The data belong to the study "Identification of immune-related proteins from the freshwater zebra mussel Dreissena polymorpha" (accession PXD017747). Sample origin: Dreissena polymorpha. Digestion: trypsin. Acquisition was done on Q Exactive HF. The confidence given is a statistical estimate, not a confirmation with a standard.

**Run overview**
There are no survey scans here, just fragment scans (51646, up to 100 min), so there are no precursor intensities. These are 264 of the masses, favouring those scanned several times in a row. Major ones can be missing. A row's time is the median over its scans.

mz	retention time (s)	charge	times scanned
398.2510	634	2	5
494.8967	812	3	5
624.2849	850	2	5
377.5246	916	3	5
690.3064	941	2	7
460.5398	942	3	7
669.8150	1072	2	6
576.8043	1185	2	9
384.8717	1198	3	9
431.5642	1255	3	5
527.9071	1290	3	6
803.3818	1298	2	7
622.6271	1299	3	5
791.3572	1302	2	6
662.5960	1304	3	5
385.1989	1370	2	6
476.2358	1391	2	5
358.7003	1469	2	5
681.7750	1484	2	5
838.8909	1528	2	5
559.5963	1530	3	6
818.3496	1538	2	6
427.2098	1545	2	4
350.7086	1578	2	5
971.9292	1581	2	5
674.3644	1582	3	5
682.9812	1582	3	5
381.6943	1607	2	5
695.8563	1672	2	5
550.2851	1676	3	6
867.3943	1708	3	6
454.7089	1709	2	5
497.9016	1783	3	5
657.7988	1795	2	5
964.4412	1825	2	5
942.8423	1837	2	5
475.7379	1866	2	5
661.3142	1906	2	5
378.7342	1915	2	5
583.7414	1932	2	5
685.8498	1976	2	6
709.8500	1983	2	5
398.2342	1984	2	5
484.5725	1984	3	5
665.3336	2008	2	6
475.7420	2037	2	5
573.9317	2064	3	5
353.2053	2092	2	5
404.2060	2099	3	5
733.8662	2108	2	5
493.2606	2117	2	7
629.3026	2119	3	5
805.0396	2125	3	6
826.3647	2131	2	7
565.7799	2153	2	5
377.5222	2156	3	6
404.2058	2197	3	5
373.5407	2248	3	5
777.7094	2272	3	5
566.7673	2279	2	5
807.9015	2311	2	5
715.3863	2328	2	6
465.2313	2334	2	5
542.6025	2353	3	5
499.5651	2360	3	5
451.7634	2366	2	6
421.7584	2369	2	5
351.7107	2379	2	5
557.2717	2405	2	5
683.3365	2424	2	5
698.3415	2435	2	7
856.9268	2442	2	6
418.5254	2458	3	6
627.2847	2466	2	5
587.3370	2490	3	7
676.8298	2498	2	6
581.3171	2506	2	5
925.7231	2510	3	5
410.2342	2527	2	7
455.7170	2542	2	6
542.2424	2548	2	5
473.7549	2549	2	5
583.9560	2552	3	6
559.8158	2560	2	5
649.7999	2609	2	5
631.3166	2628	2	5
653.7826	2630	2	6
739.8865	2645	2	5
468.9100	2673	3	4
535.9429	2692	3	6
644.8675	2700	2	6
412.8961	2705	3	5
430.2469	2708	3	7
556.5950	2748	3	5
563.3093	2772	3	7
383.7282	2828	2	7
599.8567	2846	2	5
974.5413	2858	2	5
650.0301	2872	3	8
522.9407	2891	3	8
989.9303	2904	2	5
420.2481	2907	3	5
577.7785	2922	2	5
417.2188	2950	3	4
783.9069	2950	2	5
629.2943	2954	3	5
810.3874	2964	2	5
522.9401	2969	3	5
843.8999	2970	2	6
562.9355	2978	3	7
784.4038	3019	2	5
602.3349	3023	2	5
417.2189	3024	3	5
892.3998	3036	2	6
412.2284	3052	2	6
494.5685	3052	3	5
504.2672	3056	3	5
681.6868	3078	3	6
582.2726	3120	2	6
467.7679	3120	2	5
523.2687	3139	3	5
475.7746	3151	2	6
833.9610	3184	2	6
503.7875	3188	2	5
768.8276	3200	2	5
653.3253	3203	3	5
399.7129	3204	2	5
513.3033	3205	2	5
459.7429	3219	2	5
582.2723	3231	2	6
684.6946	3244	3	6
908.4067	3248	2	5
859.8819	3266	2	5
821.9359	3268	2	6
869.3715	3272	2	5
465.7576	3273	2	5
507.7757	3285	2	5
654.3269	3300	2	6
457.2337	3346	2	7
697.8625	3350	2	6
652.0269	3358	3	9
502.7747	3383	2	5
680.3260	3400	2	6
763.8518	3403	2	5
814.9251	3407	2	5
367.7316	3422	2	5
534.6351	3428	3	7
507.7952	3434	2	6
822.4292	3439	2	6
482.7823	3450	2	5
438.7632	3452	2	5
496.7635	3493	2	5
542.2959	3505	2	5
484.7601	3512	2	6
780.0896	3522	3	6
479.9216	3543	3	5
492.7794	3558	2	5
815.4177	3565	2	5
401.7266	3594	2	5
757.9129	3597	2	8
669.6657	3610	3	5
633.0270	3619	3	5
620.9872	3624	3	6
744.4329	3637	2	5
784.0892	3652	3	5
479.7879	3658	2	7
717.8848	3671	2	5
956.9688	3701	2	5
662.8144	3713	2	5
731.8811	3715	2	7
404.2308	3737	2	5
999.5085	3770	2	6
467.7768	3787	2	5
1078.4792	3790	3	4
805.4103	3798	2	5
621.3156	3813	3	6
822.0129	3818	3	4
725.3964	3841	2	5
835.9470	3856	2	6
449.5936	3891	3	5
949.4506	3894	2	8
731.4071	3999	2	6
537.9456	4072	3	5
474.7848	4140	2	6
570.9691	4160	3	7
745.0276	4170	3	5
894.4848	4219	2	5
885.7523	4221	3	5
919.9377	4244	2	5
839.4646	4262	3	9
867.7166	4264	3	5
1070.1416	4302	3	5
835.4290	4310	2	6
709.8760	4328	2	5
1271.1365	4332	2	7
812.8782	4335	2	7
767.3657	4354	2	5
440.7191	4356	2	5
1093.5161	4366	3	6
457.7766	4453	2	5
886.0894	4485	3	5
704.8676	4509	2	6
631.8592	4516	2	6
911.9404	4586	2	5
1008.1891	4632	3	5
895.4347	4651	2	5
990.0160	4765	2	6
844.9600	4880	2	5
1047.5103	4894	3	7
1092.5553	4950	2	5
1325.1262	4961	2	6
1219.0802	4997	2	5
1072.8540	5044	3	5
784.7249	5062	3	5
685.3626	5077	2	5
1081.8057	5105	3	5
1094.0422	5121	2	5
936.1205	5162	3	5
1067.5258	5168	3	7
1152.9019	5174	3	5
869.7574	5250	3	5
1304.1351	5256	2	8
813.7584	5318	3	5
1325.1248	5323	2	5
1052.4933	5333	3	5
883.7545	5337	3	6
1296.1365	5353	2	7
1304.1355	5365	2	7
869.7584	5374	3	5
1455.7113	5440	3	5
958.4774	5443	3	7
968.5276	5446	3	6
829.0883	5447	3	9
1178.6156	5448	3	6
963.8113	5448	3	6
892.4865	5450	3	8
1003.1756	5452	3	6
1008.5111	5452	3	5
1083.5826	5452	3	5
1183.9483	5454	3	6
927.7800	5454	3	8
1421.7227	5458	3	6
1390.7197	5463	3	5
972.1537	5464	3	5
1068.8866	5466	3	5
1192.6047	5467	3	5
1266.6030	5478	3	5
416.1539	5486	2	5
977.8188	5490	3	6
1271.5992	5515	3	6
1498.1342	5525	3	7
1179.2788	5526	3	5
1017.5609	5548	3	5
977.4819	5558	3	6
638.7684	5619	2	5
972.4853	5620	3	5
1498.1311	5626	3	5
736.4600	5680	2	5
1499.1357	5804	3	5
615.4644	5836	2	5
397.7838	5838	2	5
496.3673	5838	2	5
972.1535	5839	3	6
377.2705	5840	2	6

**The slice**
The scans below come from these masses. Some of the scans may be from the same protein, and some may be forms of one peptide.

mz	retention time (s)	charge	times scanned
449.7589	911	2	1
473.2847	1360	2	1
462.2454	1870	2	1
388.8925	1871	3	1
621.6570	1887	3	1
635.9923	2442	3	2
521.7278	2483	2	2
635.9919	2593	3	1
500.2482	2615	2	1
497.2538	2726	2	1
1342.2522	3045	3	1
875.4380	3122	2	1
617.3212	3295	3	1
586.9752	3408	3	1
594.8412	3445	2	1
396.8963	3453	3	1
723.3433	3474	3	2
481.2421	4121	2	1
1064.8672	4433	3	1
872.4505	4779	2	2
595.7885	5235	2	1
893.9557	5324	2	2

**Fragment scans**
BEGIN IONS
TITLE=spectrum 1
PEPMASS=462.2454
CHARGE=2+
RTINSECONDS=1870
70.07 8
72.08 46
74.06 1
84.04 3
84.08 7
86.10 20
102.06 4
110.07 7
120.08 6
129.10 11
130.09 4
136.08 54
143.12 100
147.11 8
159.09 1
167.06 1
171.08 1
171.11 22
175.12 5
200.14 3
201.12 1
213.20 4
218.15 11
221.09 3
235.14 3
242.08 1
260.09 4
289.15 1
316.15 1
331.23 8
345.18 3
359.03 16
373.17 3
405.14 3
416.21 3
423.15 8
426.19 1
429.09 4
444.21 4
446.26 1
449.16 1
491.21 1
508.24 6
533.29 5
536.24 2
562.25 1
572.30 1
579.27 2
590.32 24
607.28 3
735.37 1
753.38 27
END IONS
Top hit: AVYGSDLAK (high, 99%)
Source protein: MIB/HERC2 domain-containing protein (DPMN_077952, A0A9D3YQA5)
Fragment matches:
* 72.08 = imm V
* 84.08 = imm K-NH3
* 86.10 = imm L/I
* 129.10 = y1-H2O
* 130.09 = y1-NH3
* 136.08 = imm Y
* 143.12 = a2
* 147.11 = y1
* 171.11 = b2
* 200.14 = y2-H2O
* 201.12 = y2-NH3
* 218.15 = y2
* 221.09 = int YG
* 242.08 = int GSD-H2O
* 260.09 = int GSD
* 316.15 = int SDL
* 331.23 = y3
* 373.17 = int GSDL
* 423.15 = int YGSD
* 446.26 = y4
* 533.29 = y5
* 572.30 = y6-H2O
* 590.32 = y6
* 735.37 = y7-H2O
* 753.38 = y7

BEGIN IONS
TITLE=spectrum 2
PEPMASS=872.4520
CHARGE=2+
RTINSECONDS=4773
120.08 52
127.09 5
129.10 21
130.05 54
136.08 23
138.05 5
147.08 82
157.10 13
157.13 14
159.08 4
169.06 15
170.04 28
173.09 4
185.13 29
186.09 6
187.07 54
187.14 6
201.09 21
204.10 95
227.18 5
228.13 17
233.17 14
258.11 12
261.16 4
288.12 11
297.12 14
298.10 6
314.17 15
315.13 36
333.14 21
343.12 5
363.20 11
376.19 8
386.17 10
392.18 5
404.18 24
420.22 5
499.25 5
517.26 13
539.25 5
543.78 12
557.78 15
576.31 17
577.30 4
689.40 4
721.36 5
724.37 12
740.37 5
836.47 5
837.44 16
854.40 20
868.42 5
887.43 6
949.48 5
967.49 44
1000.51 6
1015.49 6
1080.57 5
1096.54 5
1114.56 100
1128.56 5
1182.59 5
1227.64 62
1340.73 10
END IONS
Top hit: VGAYGKYDLFILAEGQ (high, 99%)
Source protein: MIB/HERC2 domain-containing protein (DPMN_077952, A0A9D3YQA5)
Fragment matches:
* 120.08 = imm F
* 129.10 = a2
* 130.05 = y1-NH3
* 136.08 = imm Y
* 147.08 = y1
* 157.10 = b2
* 157.13 = int LA-CO
* 173.09 = int AE-CO
* 185.13 = int LA
* 186.09 = y2-H2O
* 187.07 = y2-NH3
* 201.09 = int AE
* 204.10 = y2
* 227.18 = int IL
* 228.13 = b3
* 233.17 = int LF-CO
* 258.11 = int AEG
* 261.16 = int LF
* 314.17 = int LAE
* 315.13 = y3-H2O
* 333.14 = y3
* 376.19 = int DLF
* 386.17 = y4-H2O
* 392.18 = int YDL
* 404.18 = y4
* 420.22 = int AYGK
* 499.25 = y5-H2O
* 517.26 = y5
* 539.25 = int YDLF
* 557.78 = b10++
* 576.31 = b6
* 721.36 = b7-H2O
* 854.40 = b8
* 949.48 = b9-H2O
* 967.49 = b9
* 1096.54 = b10-H2O
* 1114.56 = b10
* 1227.64 = b11
* 1340.73 = b12

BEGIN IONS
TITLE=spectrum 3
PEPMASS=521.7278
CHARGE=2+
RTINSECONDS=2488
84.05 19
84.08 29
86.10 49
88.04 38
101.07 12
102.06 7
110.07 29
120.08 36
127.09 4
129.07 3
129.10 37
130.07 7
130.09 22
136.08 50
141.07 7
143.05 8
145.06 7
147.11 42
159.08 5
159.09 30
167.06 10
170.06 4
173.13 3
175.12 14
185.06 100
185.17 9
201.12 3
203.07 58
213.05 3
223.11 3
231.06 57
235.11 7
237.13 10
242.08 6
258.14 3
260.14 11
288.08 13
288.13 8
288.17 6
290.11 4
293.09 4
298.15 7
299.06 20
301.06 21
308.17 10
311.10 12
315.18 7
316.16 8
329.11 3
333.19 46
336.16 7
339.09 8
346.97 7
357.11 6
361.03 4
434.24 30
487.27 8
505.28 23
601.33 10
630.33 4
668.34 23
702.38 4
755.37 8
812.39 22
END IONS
Top hit: DDGSYATWK (medium, 75%)
Fragment matches:
* 84.08 = imm K-NH3
* 88.04 = a1
* 129.10 = y1-H2O
* 130.09 = y1-NH3
* 136.08 = imm Y
* 145.06 = int GS
* 147.11 = y1
* 159.09 = imm W
* 203.07 = a2
* 213.05 = b2-H2O
* 231.06 = b2
* 235.11 = int YA
* 260.14 = int TW-CO
* 288.08 = b3
* 288.13 = int TW
* 315.18 = y2-H2O
* 316.16 = y2-NH3
* 333.19 = y2
* 336.16 = int YAT
* 357.11 = b4-H2O
* 434.24 = y3
* 487.27 = y4-H2O
* 505.28 = y4
* 668.34 = y5
* 755.37 = y6
* 812.39 = y7

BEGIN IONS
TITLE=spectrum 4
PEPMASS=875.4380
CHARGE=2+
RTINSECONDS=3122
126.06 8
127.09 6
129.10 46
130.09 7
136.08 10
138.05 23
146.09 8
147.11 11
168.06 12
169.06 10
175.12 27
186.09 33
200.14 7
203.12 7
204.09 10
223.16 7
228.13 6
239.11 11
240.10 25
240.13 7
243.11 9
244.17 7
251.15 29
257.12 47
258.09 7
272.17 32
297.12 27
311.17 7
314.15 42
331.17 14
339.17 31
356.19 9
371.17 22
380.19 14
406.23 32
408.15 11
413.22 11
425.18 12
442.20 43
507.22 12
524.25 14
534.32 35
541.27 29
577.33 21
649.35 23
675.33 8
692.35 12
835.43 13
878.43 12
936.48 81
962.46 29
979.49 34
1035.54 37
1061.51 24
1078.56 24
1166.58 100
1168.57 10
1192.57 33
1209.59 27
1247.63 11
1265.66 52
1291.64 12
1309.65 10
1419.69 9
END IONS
Top hit: ANQQVMVTWDK(+43.01)GTTK (medium, 75%)
Source protein: MIB/HERC2 domain-containing protein (DPMN_077952, A0A9D3YQA5), if the peptide is right
Fragment matches:
* 129.10 = y1-H2O
* 130.09 = y1-NH3
* 147.11 = y1
* 169.06 = b2-NH3
* 186.09 = b2
* 297.12 = b3-NH3
* 314.15 = b3
* 356.19 = int QQV
* 371.17 = int NQQ
* 406.23 = y4
* 425.18 = b4-NH3
* 442.20 = b4
* 524.25 = b5-NH3
* 541.27 = b5
* 577.33 = y5
* 675.33 = y6-NH3
* 692.35 = y6
* 878.43 = y7
* 962.46 = y8-NH3
* 979.49 = y8
* 1078.56 = y9
* 1192.57 = y10-NH3
* 1209.59 = y10
* 1291.64 = y11-NH3
* 1419.69 = y12-NH3

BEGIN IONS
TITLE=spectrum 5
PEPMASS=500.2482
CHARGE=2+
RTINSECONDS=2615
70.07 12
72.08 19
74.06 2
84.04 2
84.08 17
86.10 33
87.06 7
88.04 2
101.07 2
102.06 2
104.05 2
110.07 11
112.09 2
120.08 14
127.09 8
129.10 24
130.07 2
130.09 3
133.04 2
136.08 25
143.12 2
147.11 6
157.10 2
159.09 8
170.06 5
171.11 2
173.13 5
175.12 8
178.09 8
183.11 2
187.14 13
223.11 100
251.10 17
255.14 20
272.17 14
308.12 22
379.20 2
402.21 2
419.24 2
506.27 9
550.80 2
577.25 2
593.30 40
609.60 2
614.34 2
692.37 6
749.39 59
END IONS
Top hit: SYGVSSFPR (high, 99%)
Source protein: DUF885 domain-containing protein (DPMN_139419, A0A9D4G8J4)
Fragment matches:
* 70.07 = imm P
* 72.08 = imm V
* 112.09 = imm R-NH3
* 120.08 = imm F
* 129.10 = int GV-CO
* 136.08 = imm Y
* 157.10 = int GV
* 175.12 = y1
* 223.11 = a2
* 251.10 = b2
* 255.14 = y2-NH3
* 272.17 = y2
* 308.12 = b3
* 402.21 = y3-NH3
* 419.24 = y3
* 506.27 = y4
* 593.30 = y5
* 692.37 = y6
* 749.39 = y7

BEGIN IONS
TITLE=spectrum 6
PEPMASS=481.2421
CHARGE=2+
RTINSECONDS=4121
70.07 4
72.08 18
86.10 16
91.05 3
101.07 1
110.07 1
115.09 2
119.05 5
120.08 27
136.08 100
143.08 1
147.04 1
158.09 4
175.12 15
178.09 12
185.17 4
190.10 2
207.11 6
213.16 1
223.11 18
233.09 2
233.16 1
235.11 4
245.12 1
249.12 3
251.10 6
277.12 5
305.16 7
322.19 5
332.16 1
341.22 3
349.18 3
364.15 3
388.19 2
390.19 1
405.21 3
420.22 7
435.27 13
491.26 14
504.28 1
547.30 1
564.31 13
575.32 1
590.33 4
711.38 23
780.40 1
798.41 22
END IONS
Top hit: YSFEIFR (high, 99%)
Source protein: DUF885 domain-containing protein (DPMN_139419, A0A9D4G8J4)
Fragment matches:
* 86.10 = imm L/I
* 120.08 = imm F
* 136.08 = imm Y
* 158.09 = y1-NH3
* 175.12 = y1
* 207.11 = int SF-CO
* 223.11 = a2
* 233.09 = b2-H2O
* 235.11 = int SF
* 249.12 = int FE-CO
* 251.10 = b2
* 277.12 = int FE
* 305.16 = y2-NH3
* 322.19 = y2
* 364.15 = int SFE
* 435.27 = y3
* 564.31 = y4
* 711.38 = y5
* 780.40 = y6-H2O
* 798.41 = y6

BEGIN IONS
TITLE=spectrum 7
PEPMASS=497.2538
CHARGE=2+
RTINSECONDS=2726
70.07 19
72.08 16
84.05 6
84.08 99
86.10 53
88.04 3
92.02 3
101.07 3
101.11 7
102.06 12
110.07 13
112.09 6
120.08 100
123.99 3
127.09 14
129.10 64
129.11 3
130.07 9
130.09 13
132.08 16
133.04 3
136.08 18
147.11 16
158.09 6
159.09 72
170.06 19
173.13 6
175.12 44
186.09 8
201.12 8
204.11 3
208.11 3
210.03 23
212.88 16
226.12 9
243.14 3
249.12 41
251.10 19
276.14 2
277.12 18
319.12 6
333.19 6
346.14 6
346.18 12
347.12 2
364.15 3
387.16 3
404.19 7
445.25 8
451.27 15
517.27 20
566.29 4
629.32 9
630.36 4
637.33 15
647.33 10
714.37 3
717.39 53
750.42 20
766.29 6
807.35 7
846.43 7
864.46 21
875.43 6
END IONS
Top hit: FESIINDR (high, 99%)
Source protein: DUF885 domain-containing protein (DPMN_139419, A0A9D4G8J4)
Fragment matches:
* 84.05 = imm E-H2O
* 86.10 = imm L/I
* 88.04 = imm D
* 102.06 = imm E
* 112.09 = imm R-NH3
* 120.08 = imm F
* 129.11 = imm R
* 158.09 = y1-NH3
* 175.12 = y1
* 249.12 = a2
* 277.12 = b2
* 346.14 = b3-H2O
* 364.15 = b3
* 387.16 = y3-NH3
* 404.19 = y3
* 517.27 = y4
* 630.36 = y5
* 717.39 = y6
* 846.43 = y7
Another precursor seems to contribute: KNIADYLR, charge 2, m/z 496.78; its peaks: b2 243.14, y3 451.27, y4 566.29, y5 637.33, y6 750.42, y7 864.46

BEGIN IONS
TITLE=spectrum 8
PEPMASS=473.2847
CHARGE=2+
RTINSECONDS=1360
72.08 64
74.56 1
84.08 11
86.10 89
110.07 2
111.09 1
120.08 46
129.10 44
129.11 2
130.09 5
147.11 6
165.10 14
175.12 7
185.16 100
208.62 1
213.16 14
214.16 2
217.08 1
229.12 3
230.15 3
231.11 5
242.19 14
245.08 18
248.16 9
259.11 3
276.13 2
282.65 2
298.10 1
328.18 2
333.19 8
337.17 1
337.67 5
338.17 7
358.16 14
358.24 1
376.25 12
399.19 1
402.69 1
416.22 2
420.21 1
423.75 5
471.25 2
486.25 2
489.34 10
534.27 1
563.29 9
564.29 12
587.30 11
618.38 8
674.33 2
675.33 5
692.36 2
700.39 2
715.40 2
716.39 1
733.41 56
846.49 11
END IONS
Top hit: VIDELKTK (high, 99%)
Source protein: MIB/HERC2 domain-containing protein (DPMN_077952, A0A9D3YQA5)
Fragment matches:
* 72.08 = imm V
* 84.08 = imm K-NH3
* 86.10 = imm L/I
* 129.10 = y1-H2O
* 130.09 = y1-NH3
* 147.11 = y1
* 185.16 = a2
* 213.16 = b2
* 217.08 = int DE-CO
* 229.12 = int ID
* 230.15 = y2-H2O
* 242.19 = int LK
* 245.08 = int DE
* 248.16 = y2
* 328.18 = b3
* 358.16 = int IDE
* 358.24 = y3-H2O
* 376.25 = y3
* 423.75 = y7++
* 486.25 = int DELK
* 489.34 = y4
* 618.38 = y5
* 715.40 = y6-H2O
* 716.39 = y6-NH3
* 733.41 = y6
* 846.49 = y7

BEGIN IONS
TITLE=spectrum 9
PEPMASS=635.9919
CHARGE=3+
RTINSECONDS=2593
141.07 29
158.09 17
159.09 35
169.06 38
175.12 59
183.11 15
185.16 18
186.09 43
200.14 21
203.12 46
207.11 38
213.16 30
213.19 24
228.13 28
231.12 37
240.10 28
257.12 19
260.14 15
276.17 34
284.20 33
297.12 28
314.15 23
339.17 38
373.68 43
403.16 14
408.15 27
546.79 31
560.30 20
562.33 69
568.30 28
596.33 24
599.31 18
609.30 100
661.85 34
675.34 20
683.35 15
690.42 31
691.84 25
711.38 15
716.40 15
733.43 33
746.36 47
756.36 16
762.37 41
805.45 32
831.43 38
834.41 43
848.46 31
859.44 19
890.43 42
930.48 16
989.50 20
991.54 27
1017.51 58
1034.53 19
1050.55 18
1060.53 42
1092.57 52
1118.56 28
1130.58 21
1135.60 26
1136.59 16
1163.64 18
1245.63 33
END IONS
Top hit: no reliable match

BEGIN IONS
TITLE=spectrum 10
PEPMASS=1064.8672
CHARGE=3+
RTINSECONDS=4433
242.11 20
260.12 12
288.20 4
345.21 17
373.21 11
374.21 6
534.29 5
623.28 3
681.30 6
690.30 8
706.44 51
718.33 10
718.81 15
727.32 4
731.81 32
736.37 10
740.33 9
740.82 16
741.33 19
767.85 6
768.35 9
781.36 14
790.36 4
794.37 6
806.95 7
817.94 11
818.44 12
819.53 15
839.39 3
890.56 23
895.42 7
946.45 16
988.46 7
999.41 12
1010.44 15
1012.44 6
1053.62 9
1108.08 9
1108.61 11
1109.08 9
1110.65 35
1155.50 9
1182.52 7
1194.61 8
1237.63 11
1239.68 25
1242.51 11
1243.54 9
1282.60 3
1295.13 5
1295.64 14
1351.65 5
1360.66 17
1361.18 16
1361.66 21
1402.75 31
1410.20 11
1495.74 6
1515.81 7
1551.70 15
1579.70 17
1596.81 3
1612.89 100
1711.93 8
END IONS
Top hit: unknown

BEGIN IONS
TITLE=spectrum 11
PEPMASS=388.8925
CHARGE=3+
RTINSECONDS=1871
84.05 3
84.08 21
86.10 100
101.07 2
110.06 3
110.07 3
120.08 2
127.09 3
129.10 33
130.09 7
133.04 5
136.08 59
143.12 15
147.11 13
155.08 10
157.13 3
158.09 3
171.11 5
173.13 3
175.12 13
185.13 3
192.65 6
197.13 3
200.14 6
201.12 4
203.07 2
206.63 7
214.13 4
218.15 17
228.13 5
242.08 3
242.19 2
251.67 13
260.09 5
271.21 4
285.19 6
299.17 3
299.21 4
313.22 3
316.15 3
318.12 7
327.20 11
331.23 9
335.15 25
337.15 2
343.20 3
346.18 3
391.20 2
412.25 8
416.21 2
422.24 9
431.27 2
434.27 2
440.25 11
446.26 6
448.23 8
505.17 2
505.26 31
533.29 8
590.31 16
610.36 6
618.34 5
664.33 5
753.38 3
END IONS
Compared with scan 1, the neutral mass is about 241.18 Da heavier. Shared peaks include scan 1's y1, y2, y3, y4, y5, y6 and y7.
Top hit: IKAVYGSDLAK (high, 99%)
Source protein: MIB/HERC2 domain-containing protein (DPMN_077952, A0A9D3YQA5)
Fragment matches:
* 84.08 = imm K-NH3
* 86.10 = imm L/I
* 129.10 = y1-H2O
* 130.09 = y1-NH3
* 136.08 = imm Y
* 143.12 = int AV-CO
* 147.11 = y1
* 157.13 = int LA-CO
* 171.11 = int AV
* 185.13 = int LA
* 200.14 = y2-H2O
* 201.12 = y2-NH3
* 203.07 = int SD
* 218.15 = y2
* 242.08 = int GSD-H2O
* 242.19 = b2
* 260.09 = int GSD
* 299.21 = int KAV
* 313.22 = b3
* 316.15 = int SDL
* 331.23 = y3
* 391.20 = int AVYG
* 446.26 = y4
* 533.29 = y5
* 590.31 = y6
* 753.38 = y7

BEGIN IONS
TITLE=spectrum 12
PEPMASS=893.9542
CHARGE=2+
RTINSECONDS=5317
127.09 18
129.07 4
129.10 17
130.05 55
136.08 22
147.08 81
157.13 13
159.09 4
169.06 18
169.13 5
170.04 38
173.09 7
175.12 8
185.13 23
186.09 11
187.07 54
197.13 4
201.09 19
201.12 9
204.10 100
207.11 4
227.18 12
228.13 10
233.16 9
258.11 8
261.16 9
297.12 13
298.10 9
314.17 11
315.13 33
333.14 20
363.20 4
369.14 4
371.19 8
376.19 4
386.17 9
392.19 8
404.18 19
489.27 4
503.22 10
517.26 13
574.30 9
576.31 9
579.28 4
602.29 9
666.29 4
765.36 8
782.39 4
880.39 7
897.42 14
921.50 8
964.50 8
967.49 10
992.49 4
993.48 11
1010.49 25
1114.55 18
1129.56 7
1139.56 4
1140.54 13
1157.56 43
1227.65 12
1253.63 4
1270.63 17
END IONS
Against scan 2, the neutral mass is about 43.00 Da heavier. Shared peaks include scan 2's b3, y1, y2, y3, y4 and y5. Shifted by that mass, divided by the ion's charge: that scan's b9 to 1010.49, b10 to 1157.56, b10++ to 579.28, b11 to 1270.63.
Top hit: VGAYGK(+43.01)YDLFILAEGQ (fairly high, 90%)
Source protein: MIB/HERC2 domain-containing protein (DPMN_077952, A0A9D3YQA5)
Fragment matches:
* 129.07 = y1-H2O
* 129.10 = a2
* 130.05 = y1-NH3
* 136.08 = imm Y
* 147.08 = y1
* 157.13 = int LA-CO
* 173.09 = int AE-CO
* 185.13 = int LA
* 186.09 = y2-H2O
* 187.07 = y2-NH3
* 201.09 = int AE
* 204.10 = y2
* 227.18 = int IL
* 228.13 = b3
* 233.16 = int LF-CO
* 258.11 = int AEG
* 261.16 = int LF
* 314.17 = int LAE
* 315.13 = y3-H2O
* 333.14 = y3
* 371.19 = int LAEG
* 376.19 = int DLF
* 386.17 = y4-H2O
* 392.19 = int YGK(+43.01)
* 404.18 = y4
* 489.27 = int DLFI
* 517.26 = y5
* 579.28 = b10++
* 602.29 = b6-NH3
* 765.36 = b7-NH3
* 1010.49 = b9
* 1129.56 = a10
* 1140.54 = b10-NH3
* 1157.56 = b10
* 1270.63 = b11

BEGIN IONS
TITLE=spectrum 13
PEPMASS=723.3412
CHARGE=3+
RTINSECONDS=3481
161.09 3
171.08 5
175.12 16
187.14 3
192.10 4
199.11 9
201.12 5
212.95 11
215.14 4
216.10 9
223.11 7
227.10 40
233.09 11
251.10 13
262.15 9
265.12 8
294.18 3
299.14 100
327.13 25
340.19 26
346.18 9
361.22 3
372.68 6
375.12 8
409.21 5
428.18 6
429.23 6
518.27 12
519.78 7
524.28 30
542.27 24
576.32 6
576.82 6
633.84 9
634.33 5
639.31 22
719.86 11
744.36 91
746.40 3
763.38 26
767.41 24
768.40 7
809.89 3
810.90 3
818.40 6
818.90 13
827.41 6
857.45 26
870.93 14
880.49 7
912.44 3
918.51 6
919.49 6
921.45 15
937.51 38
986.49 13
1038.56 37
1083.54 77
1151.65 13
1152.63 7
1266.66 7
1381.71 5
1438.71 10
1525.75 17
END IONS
Top hit: YYTSQSGDDLTGLKDYVSR (high, 99%)
Source protein: Histidine kinase/HSP90-like ATPase domain-containing protein (DPMN_094843, A0A9D4L5F0)
Fragment matches:
* 175.12 = y1
* 187.14 = int LT-CO
* 215.14 = int LT
* 216.10 = int SQ
* 262.15 = y2
* 265.12 = int YT
* 299.14 = a2
* 327.13 = b2
* 361.22 = y3
* 375.12 = int SGDD
* 428.18 = b3
* 519.78 = y9++
* 524.28 = y4
* 576.32 = y10++
* 576.82 = y10++ isotope
* 633.84 = y11++
* 639.31 = y5
* 719.86 = y13++
* 763.38 = y14++
* 767.41 = y6
* 818.40 = y15-H2O++
* 818.90 = y15-NH3++
* 827.41 = y15++
* 870.93 = y16++
* 880.49 = y7
* 912.44 = y17-H2O++
* 919.49 = y8-H2O
* 921.45 = y17++
* 937.51 = y8
* 1038.56 = y9
* 1151.65 = y10
* 1266.66 = y11
* 1381.71 = y12
* 1438.71 = y13
* 1525.75 = y14

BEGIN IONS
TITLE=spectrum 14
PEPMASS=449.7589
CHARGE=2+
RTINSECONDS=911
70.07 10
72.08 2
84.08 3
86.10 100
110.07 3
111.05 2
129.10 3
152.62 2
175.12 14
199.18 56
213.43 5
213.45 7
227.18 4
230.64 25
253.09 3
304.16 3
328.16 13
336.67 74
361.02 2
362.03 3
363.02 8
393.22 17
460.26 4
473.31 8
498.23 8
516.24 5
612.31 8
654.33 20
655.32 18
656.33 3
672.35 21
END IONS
Top hit: IIPDRER (medium, 80%)
Source protein: Histidine kinase/HSP90-like ATPase domain-containing protein (DPMN_094843, A0A9D4L5F0), if the peptide is right
Fragment matches:
* 70.07 = imm P
* 86.10 = imm L/I
* 175.12 = y1
* 199.18 = a2
* 227.18 = b2
* 304.16 = y2
* 328.16 = y5-NH3++
* 336.67 = y5++
* 393.22 = y6++
* 460.26 = y3
* 498.23 = int PDRE
* 654.33 = y5-H2O
* 655.32 = y5-NH3
* 672.35 = y5

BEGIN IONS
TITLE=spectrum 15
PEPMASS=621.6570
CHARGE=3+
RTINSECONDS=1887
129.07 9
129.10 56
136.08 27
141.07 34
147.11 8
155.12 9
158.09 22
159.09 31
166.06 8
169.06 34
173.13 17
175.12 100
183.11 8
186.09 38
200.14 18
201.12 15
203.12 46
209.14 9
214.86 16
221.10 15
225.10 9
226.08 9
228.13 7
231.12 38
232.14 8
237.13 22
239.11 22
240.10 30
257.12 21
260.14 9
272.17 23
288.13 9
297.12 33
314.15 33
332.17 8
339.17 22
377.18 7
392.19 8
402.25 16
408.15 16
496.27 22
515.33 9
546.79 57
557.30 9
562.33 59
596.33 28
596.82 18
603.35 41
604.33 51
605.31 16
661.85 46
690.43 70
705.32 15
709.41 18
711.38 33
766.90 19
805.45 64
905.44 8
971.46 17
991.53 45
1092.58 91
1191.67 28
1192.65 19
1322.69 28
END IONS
Top hit: ANQQVMVTWDKGTTKR (high, 99%)
Source protein: MIB/HERC2 domain-containing protein (DPMN_077952, A0A9D3YQA5)
Fragment matches:
* 158.09 = a2
* 159.09 = imm W
* 169.06 = b2-NH3
* 173.13 = int VT-CO
* 175.12 = y1
* 183.11 = int VT-H2O
* 186.09 = b2
* 200.14 = int QV-CO
* 201.12 = int VT
* 203.12 = int VM-CO
* 228.13 = int QV
* 231.12 = int VM
* 257.12 = int QQ
* 260.14 = int TW-CO
* 288.13 = int TW
* 297.12 = b3-NH3
* 314.15 = b3
* 332.17 = int MVT
* 496.27 = y8++
* 546.79 = y9++
* 562.33 = y5
* 596.33 = y10++
* 661.85 = y11++
* 690.43 = y6
* 711.38 = y12++
* 766.90 = y13-NH3++
* 805.45 = y7
* 991.53 = y8
* 1092.58 = y9
* 1322.69 = y11

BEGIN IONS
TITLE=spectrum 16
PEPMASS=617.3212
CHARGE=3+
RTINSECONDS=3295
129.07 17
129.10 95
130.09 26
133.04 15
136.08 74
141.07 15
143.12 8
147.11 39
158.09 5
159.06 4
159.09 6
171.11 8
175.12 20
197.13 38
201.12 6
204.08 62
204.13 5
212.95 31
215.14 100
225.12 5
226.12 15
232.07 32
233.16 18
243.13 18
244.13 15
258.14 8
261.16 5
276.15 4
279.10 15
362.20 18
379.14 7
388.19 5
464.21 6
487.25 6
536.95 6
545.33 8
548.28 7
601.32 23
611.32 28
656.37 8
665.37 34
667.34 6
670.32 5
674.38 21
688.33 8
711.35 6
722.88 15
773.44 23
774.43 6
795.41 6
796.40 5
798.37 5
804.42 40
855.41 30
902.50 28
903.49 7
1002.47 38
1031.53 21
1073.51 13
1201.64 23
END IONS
Top hit: EIYDKGLEEVERIEK (high, 99%)
Source protein: DUF885 domain-containing protein (DPMN_139419, A0A9D4G8J4)
Fragment matches:
* 129.10 = y1-H2O
* 130.09 = y1-NH3
* 136.08 = imm Y
* 143.12 = int GL-CO
* 147.11 = y1
* 171.11 = int GL
* 215.14 = a2
* 225.12 = b2-H2O
* 243.13 = b2
* 244.13 = int DK
* 258.14 = y2-H2O
* 276.15 = y2
* 279.10 = int YD
* 388.19 = b3-H2O
* 464.21 = int YDKG
* 545.33 = y4
* 601.32 = y10++
* 611.32 = precursor-H2O+++
* 656.37 = y5-H2O
* 665.37 = y11++
* 674.38 = y5
* 688.33 = b6-H2O
* 722.88 = y12++
* 773.44 = y6
* 795.41 = y13-H2O++
* 804.42 = y13++
* 902.50 = y7
* 1031.53 = y8
* 1201.64 = y10

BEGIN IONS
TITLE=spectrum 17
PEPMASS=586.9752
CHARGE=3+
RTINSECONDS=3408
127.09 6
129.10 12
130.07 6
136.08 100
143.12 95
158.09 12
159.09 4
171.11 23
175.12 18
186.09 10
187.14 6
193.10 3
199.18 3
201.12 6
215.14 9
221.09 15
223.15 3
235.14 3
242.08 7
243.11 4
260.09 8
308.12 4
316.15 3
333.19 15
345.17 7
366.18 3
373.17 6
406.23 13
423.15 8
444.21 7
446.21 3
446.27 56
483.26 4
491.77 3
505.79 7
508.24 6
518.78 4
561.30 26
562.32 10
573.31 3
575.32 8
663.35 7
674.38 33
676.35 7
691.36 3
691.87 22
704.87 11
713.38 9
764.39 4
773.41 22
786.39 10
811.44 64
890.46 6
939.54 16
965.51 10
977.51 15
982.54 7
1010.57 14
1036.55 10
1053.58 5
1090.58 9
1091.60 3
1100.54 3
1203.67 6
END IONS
Top hit: (+43.01)-AVYGSDLAKHIDIGTR (low, 55%); AVYGSDLAK(+43.01)HIDIGTR (very low, 25%)
Source protein: MIB/HERC2 domain-containing protein (DPMN_077952, A0A9D3YQA5), if the peptide is right
Fragment matches for the leading candidate:
* 136.08 = imm Y
* 143.12 = int IG-CO
* 158.09 = y1-NH3
* 171.11 = int IG
* 175.12 = y1
* 193.10 = int YG-CO
* 221.09 = int YG
* 242.08 = int GSD-H2O
* 260.09 = int GSD
* 308.12 = int YGS
* 316.15 = int SDL
* 333.19 = y3
* 366.18 = int HID
* 373.17 = int GSDL
* 406.23 = y7++
* 423.15 = int YGSD
* 446.27 = y4
* 505.79 = y9++
* 561.30 = y5
* 674.38 = y6
* 691.87 = y13++
* 704.87 = b13-H2O++
* 773.41 = y14++
* 811.44 = y7
* 939.54 = y8
* 1010.57 = y9

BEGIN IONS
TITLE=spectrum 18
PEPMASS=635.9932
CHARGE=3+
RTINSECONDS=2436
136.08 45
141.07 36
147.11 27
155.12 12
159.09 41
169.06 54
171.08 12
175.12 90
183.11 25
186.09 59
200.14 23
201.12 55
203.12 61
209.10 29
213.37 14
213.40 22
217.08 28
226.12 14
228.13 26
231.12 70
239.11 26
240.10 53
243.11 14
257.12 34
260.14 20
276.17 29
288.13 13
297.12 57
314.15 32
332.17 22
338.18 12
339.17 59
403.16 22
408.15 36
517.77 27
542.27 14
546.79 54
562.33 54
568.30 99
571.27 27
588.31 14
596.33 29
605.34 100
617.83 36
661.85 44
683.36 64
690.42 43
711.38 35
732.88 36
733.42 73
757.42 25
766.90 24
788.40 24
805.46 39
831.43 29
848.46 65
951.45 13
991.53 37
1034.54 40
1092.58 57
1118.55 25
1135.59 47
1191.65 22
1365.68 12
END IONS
Compared with scan 15, this peptide measures about 43.01 Da heavier. Shared peaks include that scan's b2, b3 and y1. Moved by the same mass, divided by the ion's charge: scan 15's y5 to 605.34, y6 to 733.42, y7 to 848.46, y8 to 1034.54, y8++ to 517.77.
Top hit: ANQQVMVTWDKGTTK(+43.01)R (low, 55%); ANQQVMVTWDK(+43.01)GTTKR (very low, 25%)
Source protein: MIB/HERC2 domain-containing protein (DPMN_077952, A0A9D3YQA5), if the peptide is right
Fragment matches for the leading candidate:
* 159.09 = imm W
* 169.06 = b2-NH3
* 175.12 = y1
* 183.11 = int VT-H2O
* 186.09 = b2
* 200.14 = int QV-CO
* 201.12 = int VT
* 203.12 = int VM-CO
* 228.13 = int QV
* 231.12 = int VM
* 243.11 = int NQ
* 257.12 = int QQ
* 260.14 = int TW-CO
* 288.13 = int TW
* 297.12 = b3-NH3
* 314.15 = b3
* 332.17 = int MVT
* 403.16 = int TWD
* 517.77 = y8++
* 568.30 = y9++
* 588.31 = y5-NH3
* 605.34 = y5
* 617.83 = y10++
* 683.36 = y11++
* 732.88 = y12++
* 733.42 = y6
* 788.40 = y13-NH3++
* 831.43 = y7-NH3
* 848.46 = y7
* 1034.54 = y8
* 1118.55 = y9-NH3
* 1135.59 = y9
* 1365.68 = y11

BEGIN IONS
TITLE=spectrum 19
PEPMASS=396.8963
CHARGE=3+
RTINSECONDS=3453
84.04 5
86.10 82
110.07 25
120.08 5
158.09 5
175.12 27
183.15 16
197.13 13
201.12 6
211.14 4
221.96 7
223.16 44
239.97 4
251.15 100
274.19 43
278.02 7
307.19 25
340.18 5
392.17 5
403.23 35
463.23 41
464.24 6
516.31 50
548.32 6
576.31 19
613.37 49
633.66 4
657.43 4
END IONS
Top hit: HLPDLPLEVR (high, 99%)
Source protein: DUF885 domain-containing protein (DPMN_139419, A0A9D4G8J4)
Fragment matches:
* 84.04 = imm E-H2O
* 86.10 = imm L/I
* 110.07 = imm H
* 158.09 = y1-NH3
* 175.12 = y1
* 183.15 = int LP-CO
* 211.14 = int LP
* 223.16 = a2
* 251.15 = b2
* 274.19 = y2
* 307.19 = y5++
* 340.18 = int PLE
* 403.23 = y3
* 463.23 = b4
* 516.31 = y4
* 548.32 = a5
* 576.31 = b5
* 613.37 = y5

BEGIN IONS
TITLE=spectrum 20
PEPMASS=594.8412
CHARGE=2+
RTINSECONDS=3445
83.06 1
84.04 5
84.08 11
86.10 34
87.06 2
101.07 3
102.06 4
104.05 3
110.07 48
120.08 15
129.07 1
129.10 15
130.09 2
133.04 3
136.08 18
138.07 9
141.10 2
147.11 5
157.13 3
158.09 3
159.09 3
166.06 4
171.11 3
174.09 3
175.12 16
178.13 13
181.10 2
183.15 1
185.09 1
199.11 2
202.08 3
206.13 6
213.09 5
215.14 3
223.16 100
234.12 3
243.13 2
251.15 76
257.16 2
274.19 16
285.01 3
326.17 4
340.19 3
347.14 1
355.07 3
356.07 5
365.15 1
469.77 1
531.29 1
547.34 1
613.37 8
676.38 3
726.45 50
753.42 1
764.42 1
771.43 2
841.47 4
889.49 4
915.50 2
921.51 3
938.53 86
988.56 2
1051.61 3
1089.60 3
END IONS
Same neutral mass as scan 19, at another charge and at about the same time. The peaks in common include that scan's b2, y1, y2 and y5.
Top hit: HLPDLPLEVR (high, 99%)
Source protein: DUF885 domain-containing protein (DPMN_139419, A0A9D4G8J4)
Fragment matches:
* 84.04 = imm E-H2O
* 86.10 = imm L/I
* 102.06 = imm E
* 110.07 = imm H
* 158.09 = y1-NH3
* 175.12 = y1
* 185.09 = int PD-CO
* 213.09 = int PD
* 215.14 = int LE-CO
* 223.16 = a2
* 243.13 = int LE
* 251.15 = b2
* 257.16 = y2-NH3
* 274.19 = y2
* 326.17 = int LPD
* 340.19 = int PLE
* 469.77 = y8++
* 613.37 = y5
* 726.45 = y6
* 841.47 = y7
* 915.50 = b8
* 921.51 = y8-NH3
* 938.53 = y8
* 1051.61 = y9

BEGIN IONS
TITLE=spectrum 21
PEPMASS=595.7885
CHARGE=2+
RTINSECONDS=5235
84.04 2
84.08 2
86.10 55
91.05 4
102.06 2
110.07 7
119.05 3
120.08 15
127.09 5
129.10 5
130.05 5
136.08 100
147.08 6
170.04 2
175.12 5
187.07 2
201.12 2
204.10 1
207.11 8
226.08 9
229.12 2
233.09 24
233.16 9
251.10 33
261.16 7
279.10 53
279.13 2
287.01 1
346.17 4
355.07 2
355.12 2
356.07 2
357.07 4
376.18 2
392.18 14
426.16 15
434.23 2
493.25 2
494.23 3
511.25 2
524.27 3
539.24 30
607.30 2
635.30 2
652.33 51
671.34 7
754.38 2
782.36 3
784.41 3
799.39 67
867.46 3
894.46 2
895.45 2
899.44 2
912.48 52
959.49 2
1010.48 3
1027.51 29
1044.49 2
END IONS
Top hit: YDLFILAEGQ and a sodium ion in place of a proton (+21.982 Da), position not fixed by the fragments (fairly high, 90%)
Source protein: MIB/HERC2 domain-containing protein (DPMN_077952, A0A9D3YQA5)
Fragment matches:
* 84.04 = imm Q-NH3
* 86.10 = imm L/I
* 120.08 = imm F
* 130.05 = y1-NH3
* 136.08 = imm Y
* 147.08 = y1
* 187.07 = y2-NH3
* 201.12 = int DL-CO
* 204.10 = y2
* 229.12 = int DL
* 233.16 = int LF-CO
* 251.10 = a2
* 261.16 = int LF
* 279.10 = b2
* 355.12 = y3
* 376.18 = int DLF
* 392.18 = b3
* 426.16 = y4
* 511.25 = a4
* 539.24 = b4
* 635.30 = y6-NH3
* 652.33 = b5
* 782.36 = y7-NH3
* 799.39 = y7
* 894.46 = y8-H2O
* 895.45 = y8-NH3
* 912.48 = y8
* 1010.48 = y9-NH3
* 1027.51 = y9
* 1044.49 = b9

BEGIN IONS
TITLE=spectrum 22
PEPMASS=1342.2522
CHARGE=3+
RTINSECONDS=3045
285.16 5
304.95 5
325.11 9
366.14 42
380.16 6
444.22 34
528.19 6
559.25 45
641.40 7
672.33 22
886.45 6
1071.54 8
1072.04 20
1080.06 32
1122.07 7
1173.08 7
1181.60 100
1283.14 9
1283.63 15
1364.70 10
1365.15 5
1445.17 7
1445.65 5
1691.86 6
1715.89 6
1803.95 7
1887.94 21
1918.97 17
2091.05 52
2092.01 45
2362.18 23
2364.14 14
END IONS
Top hit: unassigned

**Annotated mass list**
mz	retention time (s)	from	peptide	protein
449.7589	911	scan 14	IIPDRER (uncertain)	Histidine kinase/HSP90-like ATPase domain-containing protein (A0A9D4L5F0), if the peptide is right
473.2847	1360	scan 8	VIDELKTK	MIB/HERC2 domain-containing protein (A0A9D3YQA5)
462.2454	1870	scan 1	AVYGSDLAK	MIB/HERC2 domain-containing protein (A0A9D3YQA5)
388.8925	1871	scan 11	IKAVYGSDLAK	MIB/HERC2 domain-containing protein (A0A9D3YQA5)
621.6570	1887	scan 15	ANQQVMVTWDKGTTKR	MIB/HERC2 domain-containing protein (A0A9D3YQA5)
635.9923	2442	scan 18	ANQQVMVTWDKGTTK(+43.01)R (uncertain)	MIB/HERC2 domain-containing protein (A0A9D3YQA5), if the peptide is right
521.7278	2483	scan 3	DDGSYATWK (uncertain)	-
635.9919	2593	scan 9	unlabelled	-
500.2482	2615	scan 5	SYGVSSFPR	DUF885 domain-containing protein (A0A9D4G8J4)
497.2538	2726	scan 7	FESIINDR	DUF885 domain-containing protein (A0A9D4G8J4)
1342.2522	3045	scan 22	unlabelled	-
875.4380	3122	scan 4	ANQQVMVTWDK(+43.01)GTTK (uncertain)	MIB/HERC2 domain-containing protein (A0A9D3YQA5), if the peptide is right
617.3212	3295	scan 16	EIYDKGLEEVERIEK	DUF885 domain-containing protein (A0A9D4G8J4)
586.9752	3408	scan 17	(+43.01)-AVYGSDLAKHIDIGTR (uncertain)	MIB/HERC2 domain-containing protein (A0A9D3YQA5), if the peptide is right
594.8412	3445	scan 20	HLPDLPLEVR	DUF885 domain-containing protein (A0A9D4G8J4)
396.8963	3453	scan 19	HLPDLPLEVR	DUF885 domain-containing protein (A0A9D4G8J4)
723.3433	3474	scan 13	YYTSQSGDDLTGLKDYVSR	Histidine kinase/HSP90-like ATPase domain-containing protein (A0A9D4L5F0)
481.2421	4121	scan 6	YSFEIFR	DUF885 domain-containing protein (A0A9D4G8J4)
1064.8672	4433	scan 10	unlabelled	-
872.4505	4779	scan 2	VGAYGKYDLFILAEGQ	MIB/HERC2 domain-containing protein (A0A9D3YQA5)
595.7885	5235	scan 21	YDLFILAEGQ + a sodium ion in place of a proton (+21.982 Da) (site open)	MIB/HERC2 domain-containing protein (A0A9D3YQA5)
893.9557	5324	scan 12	VGAYGK(+43.01)YDLFILAEGQ	MIB/HERC2 domain-containing protein (A0A9D3YQA5)

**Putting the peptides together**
- Scans 1, 2, 8, 11, 12, 15 and 21: 6 peptides of MIB/HERC2 domain-containing protein (DPMN_077952, A0A9D3YQA5). These scans cover residues 260-267, 302-312, 348-363 and 368-383 of its 383 residues. Scans 4, 17 and 18 may belong here too.
- Scans 5, 6, 7, 16, 19 and 20: 5 peptides of DUF885 domain-containing protein (DPMN_139419, A0A9D4G8J4). These scans cover residues 254-262, 337-344, 483-489, 849-863 and 923-932 of its 1042 residues.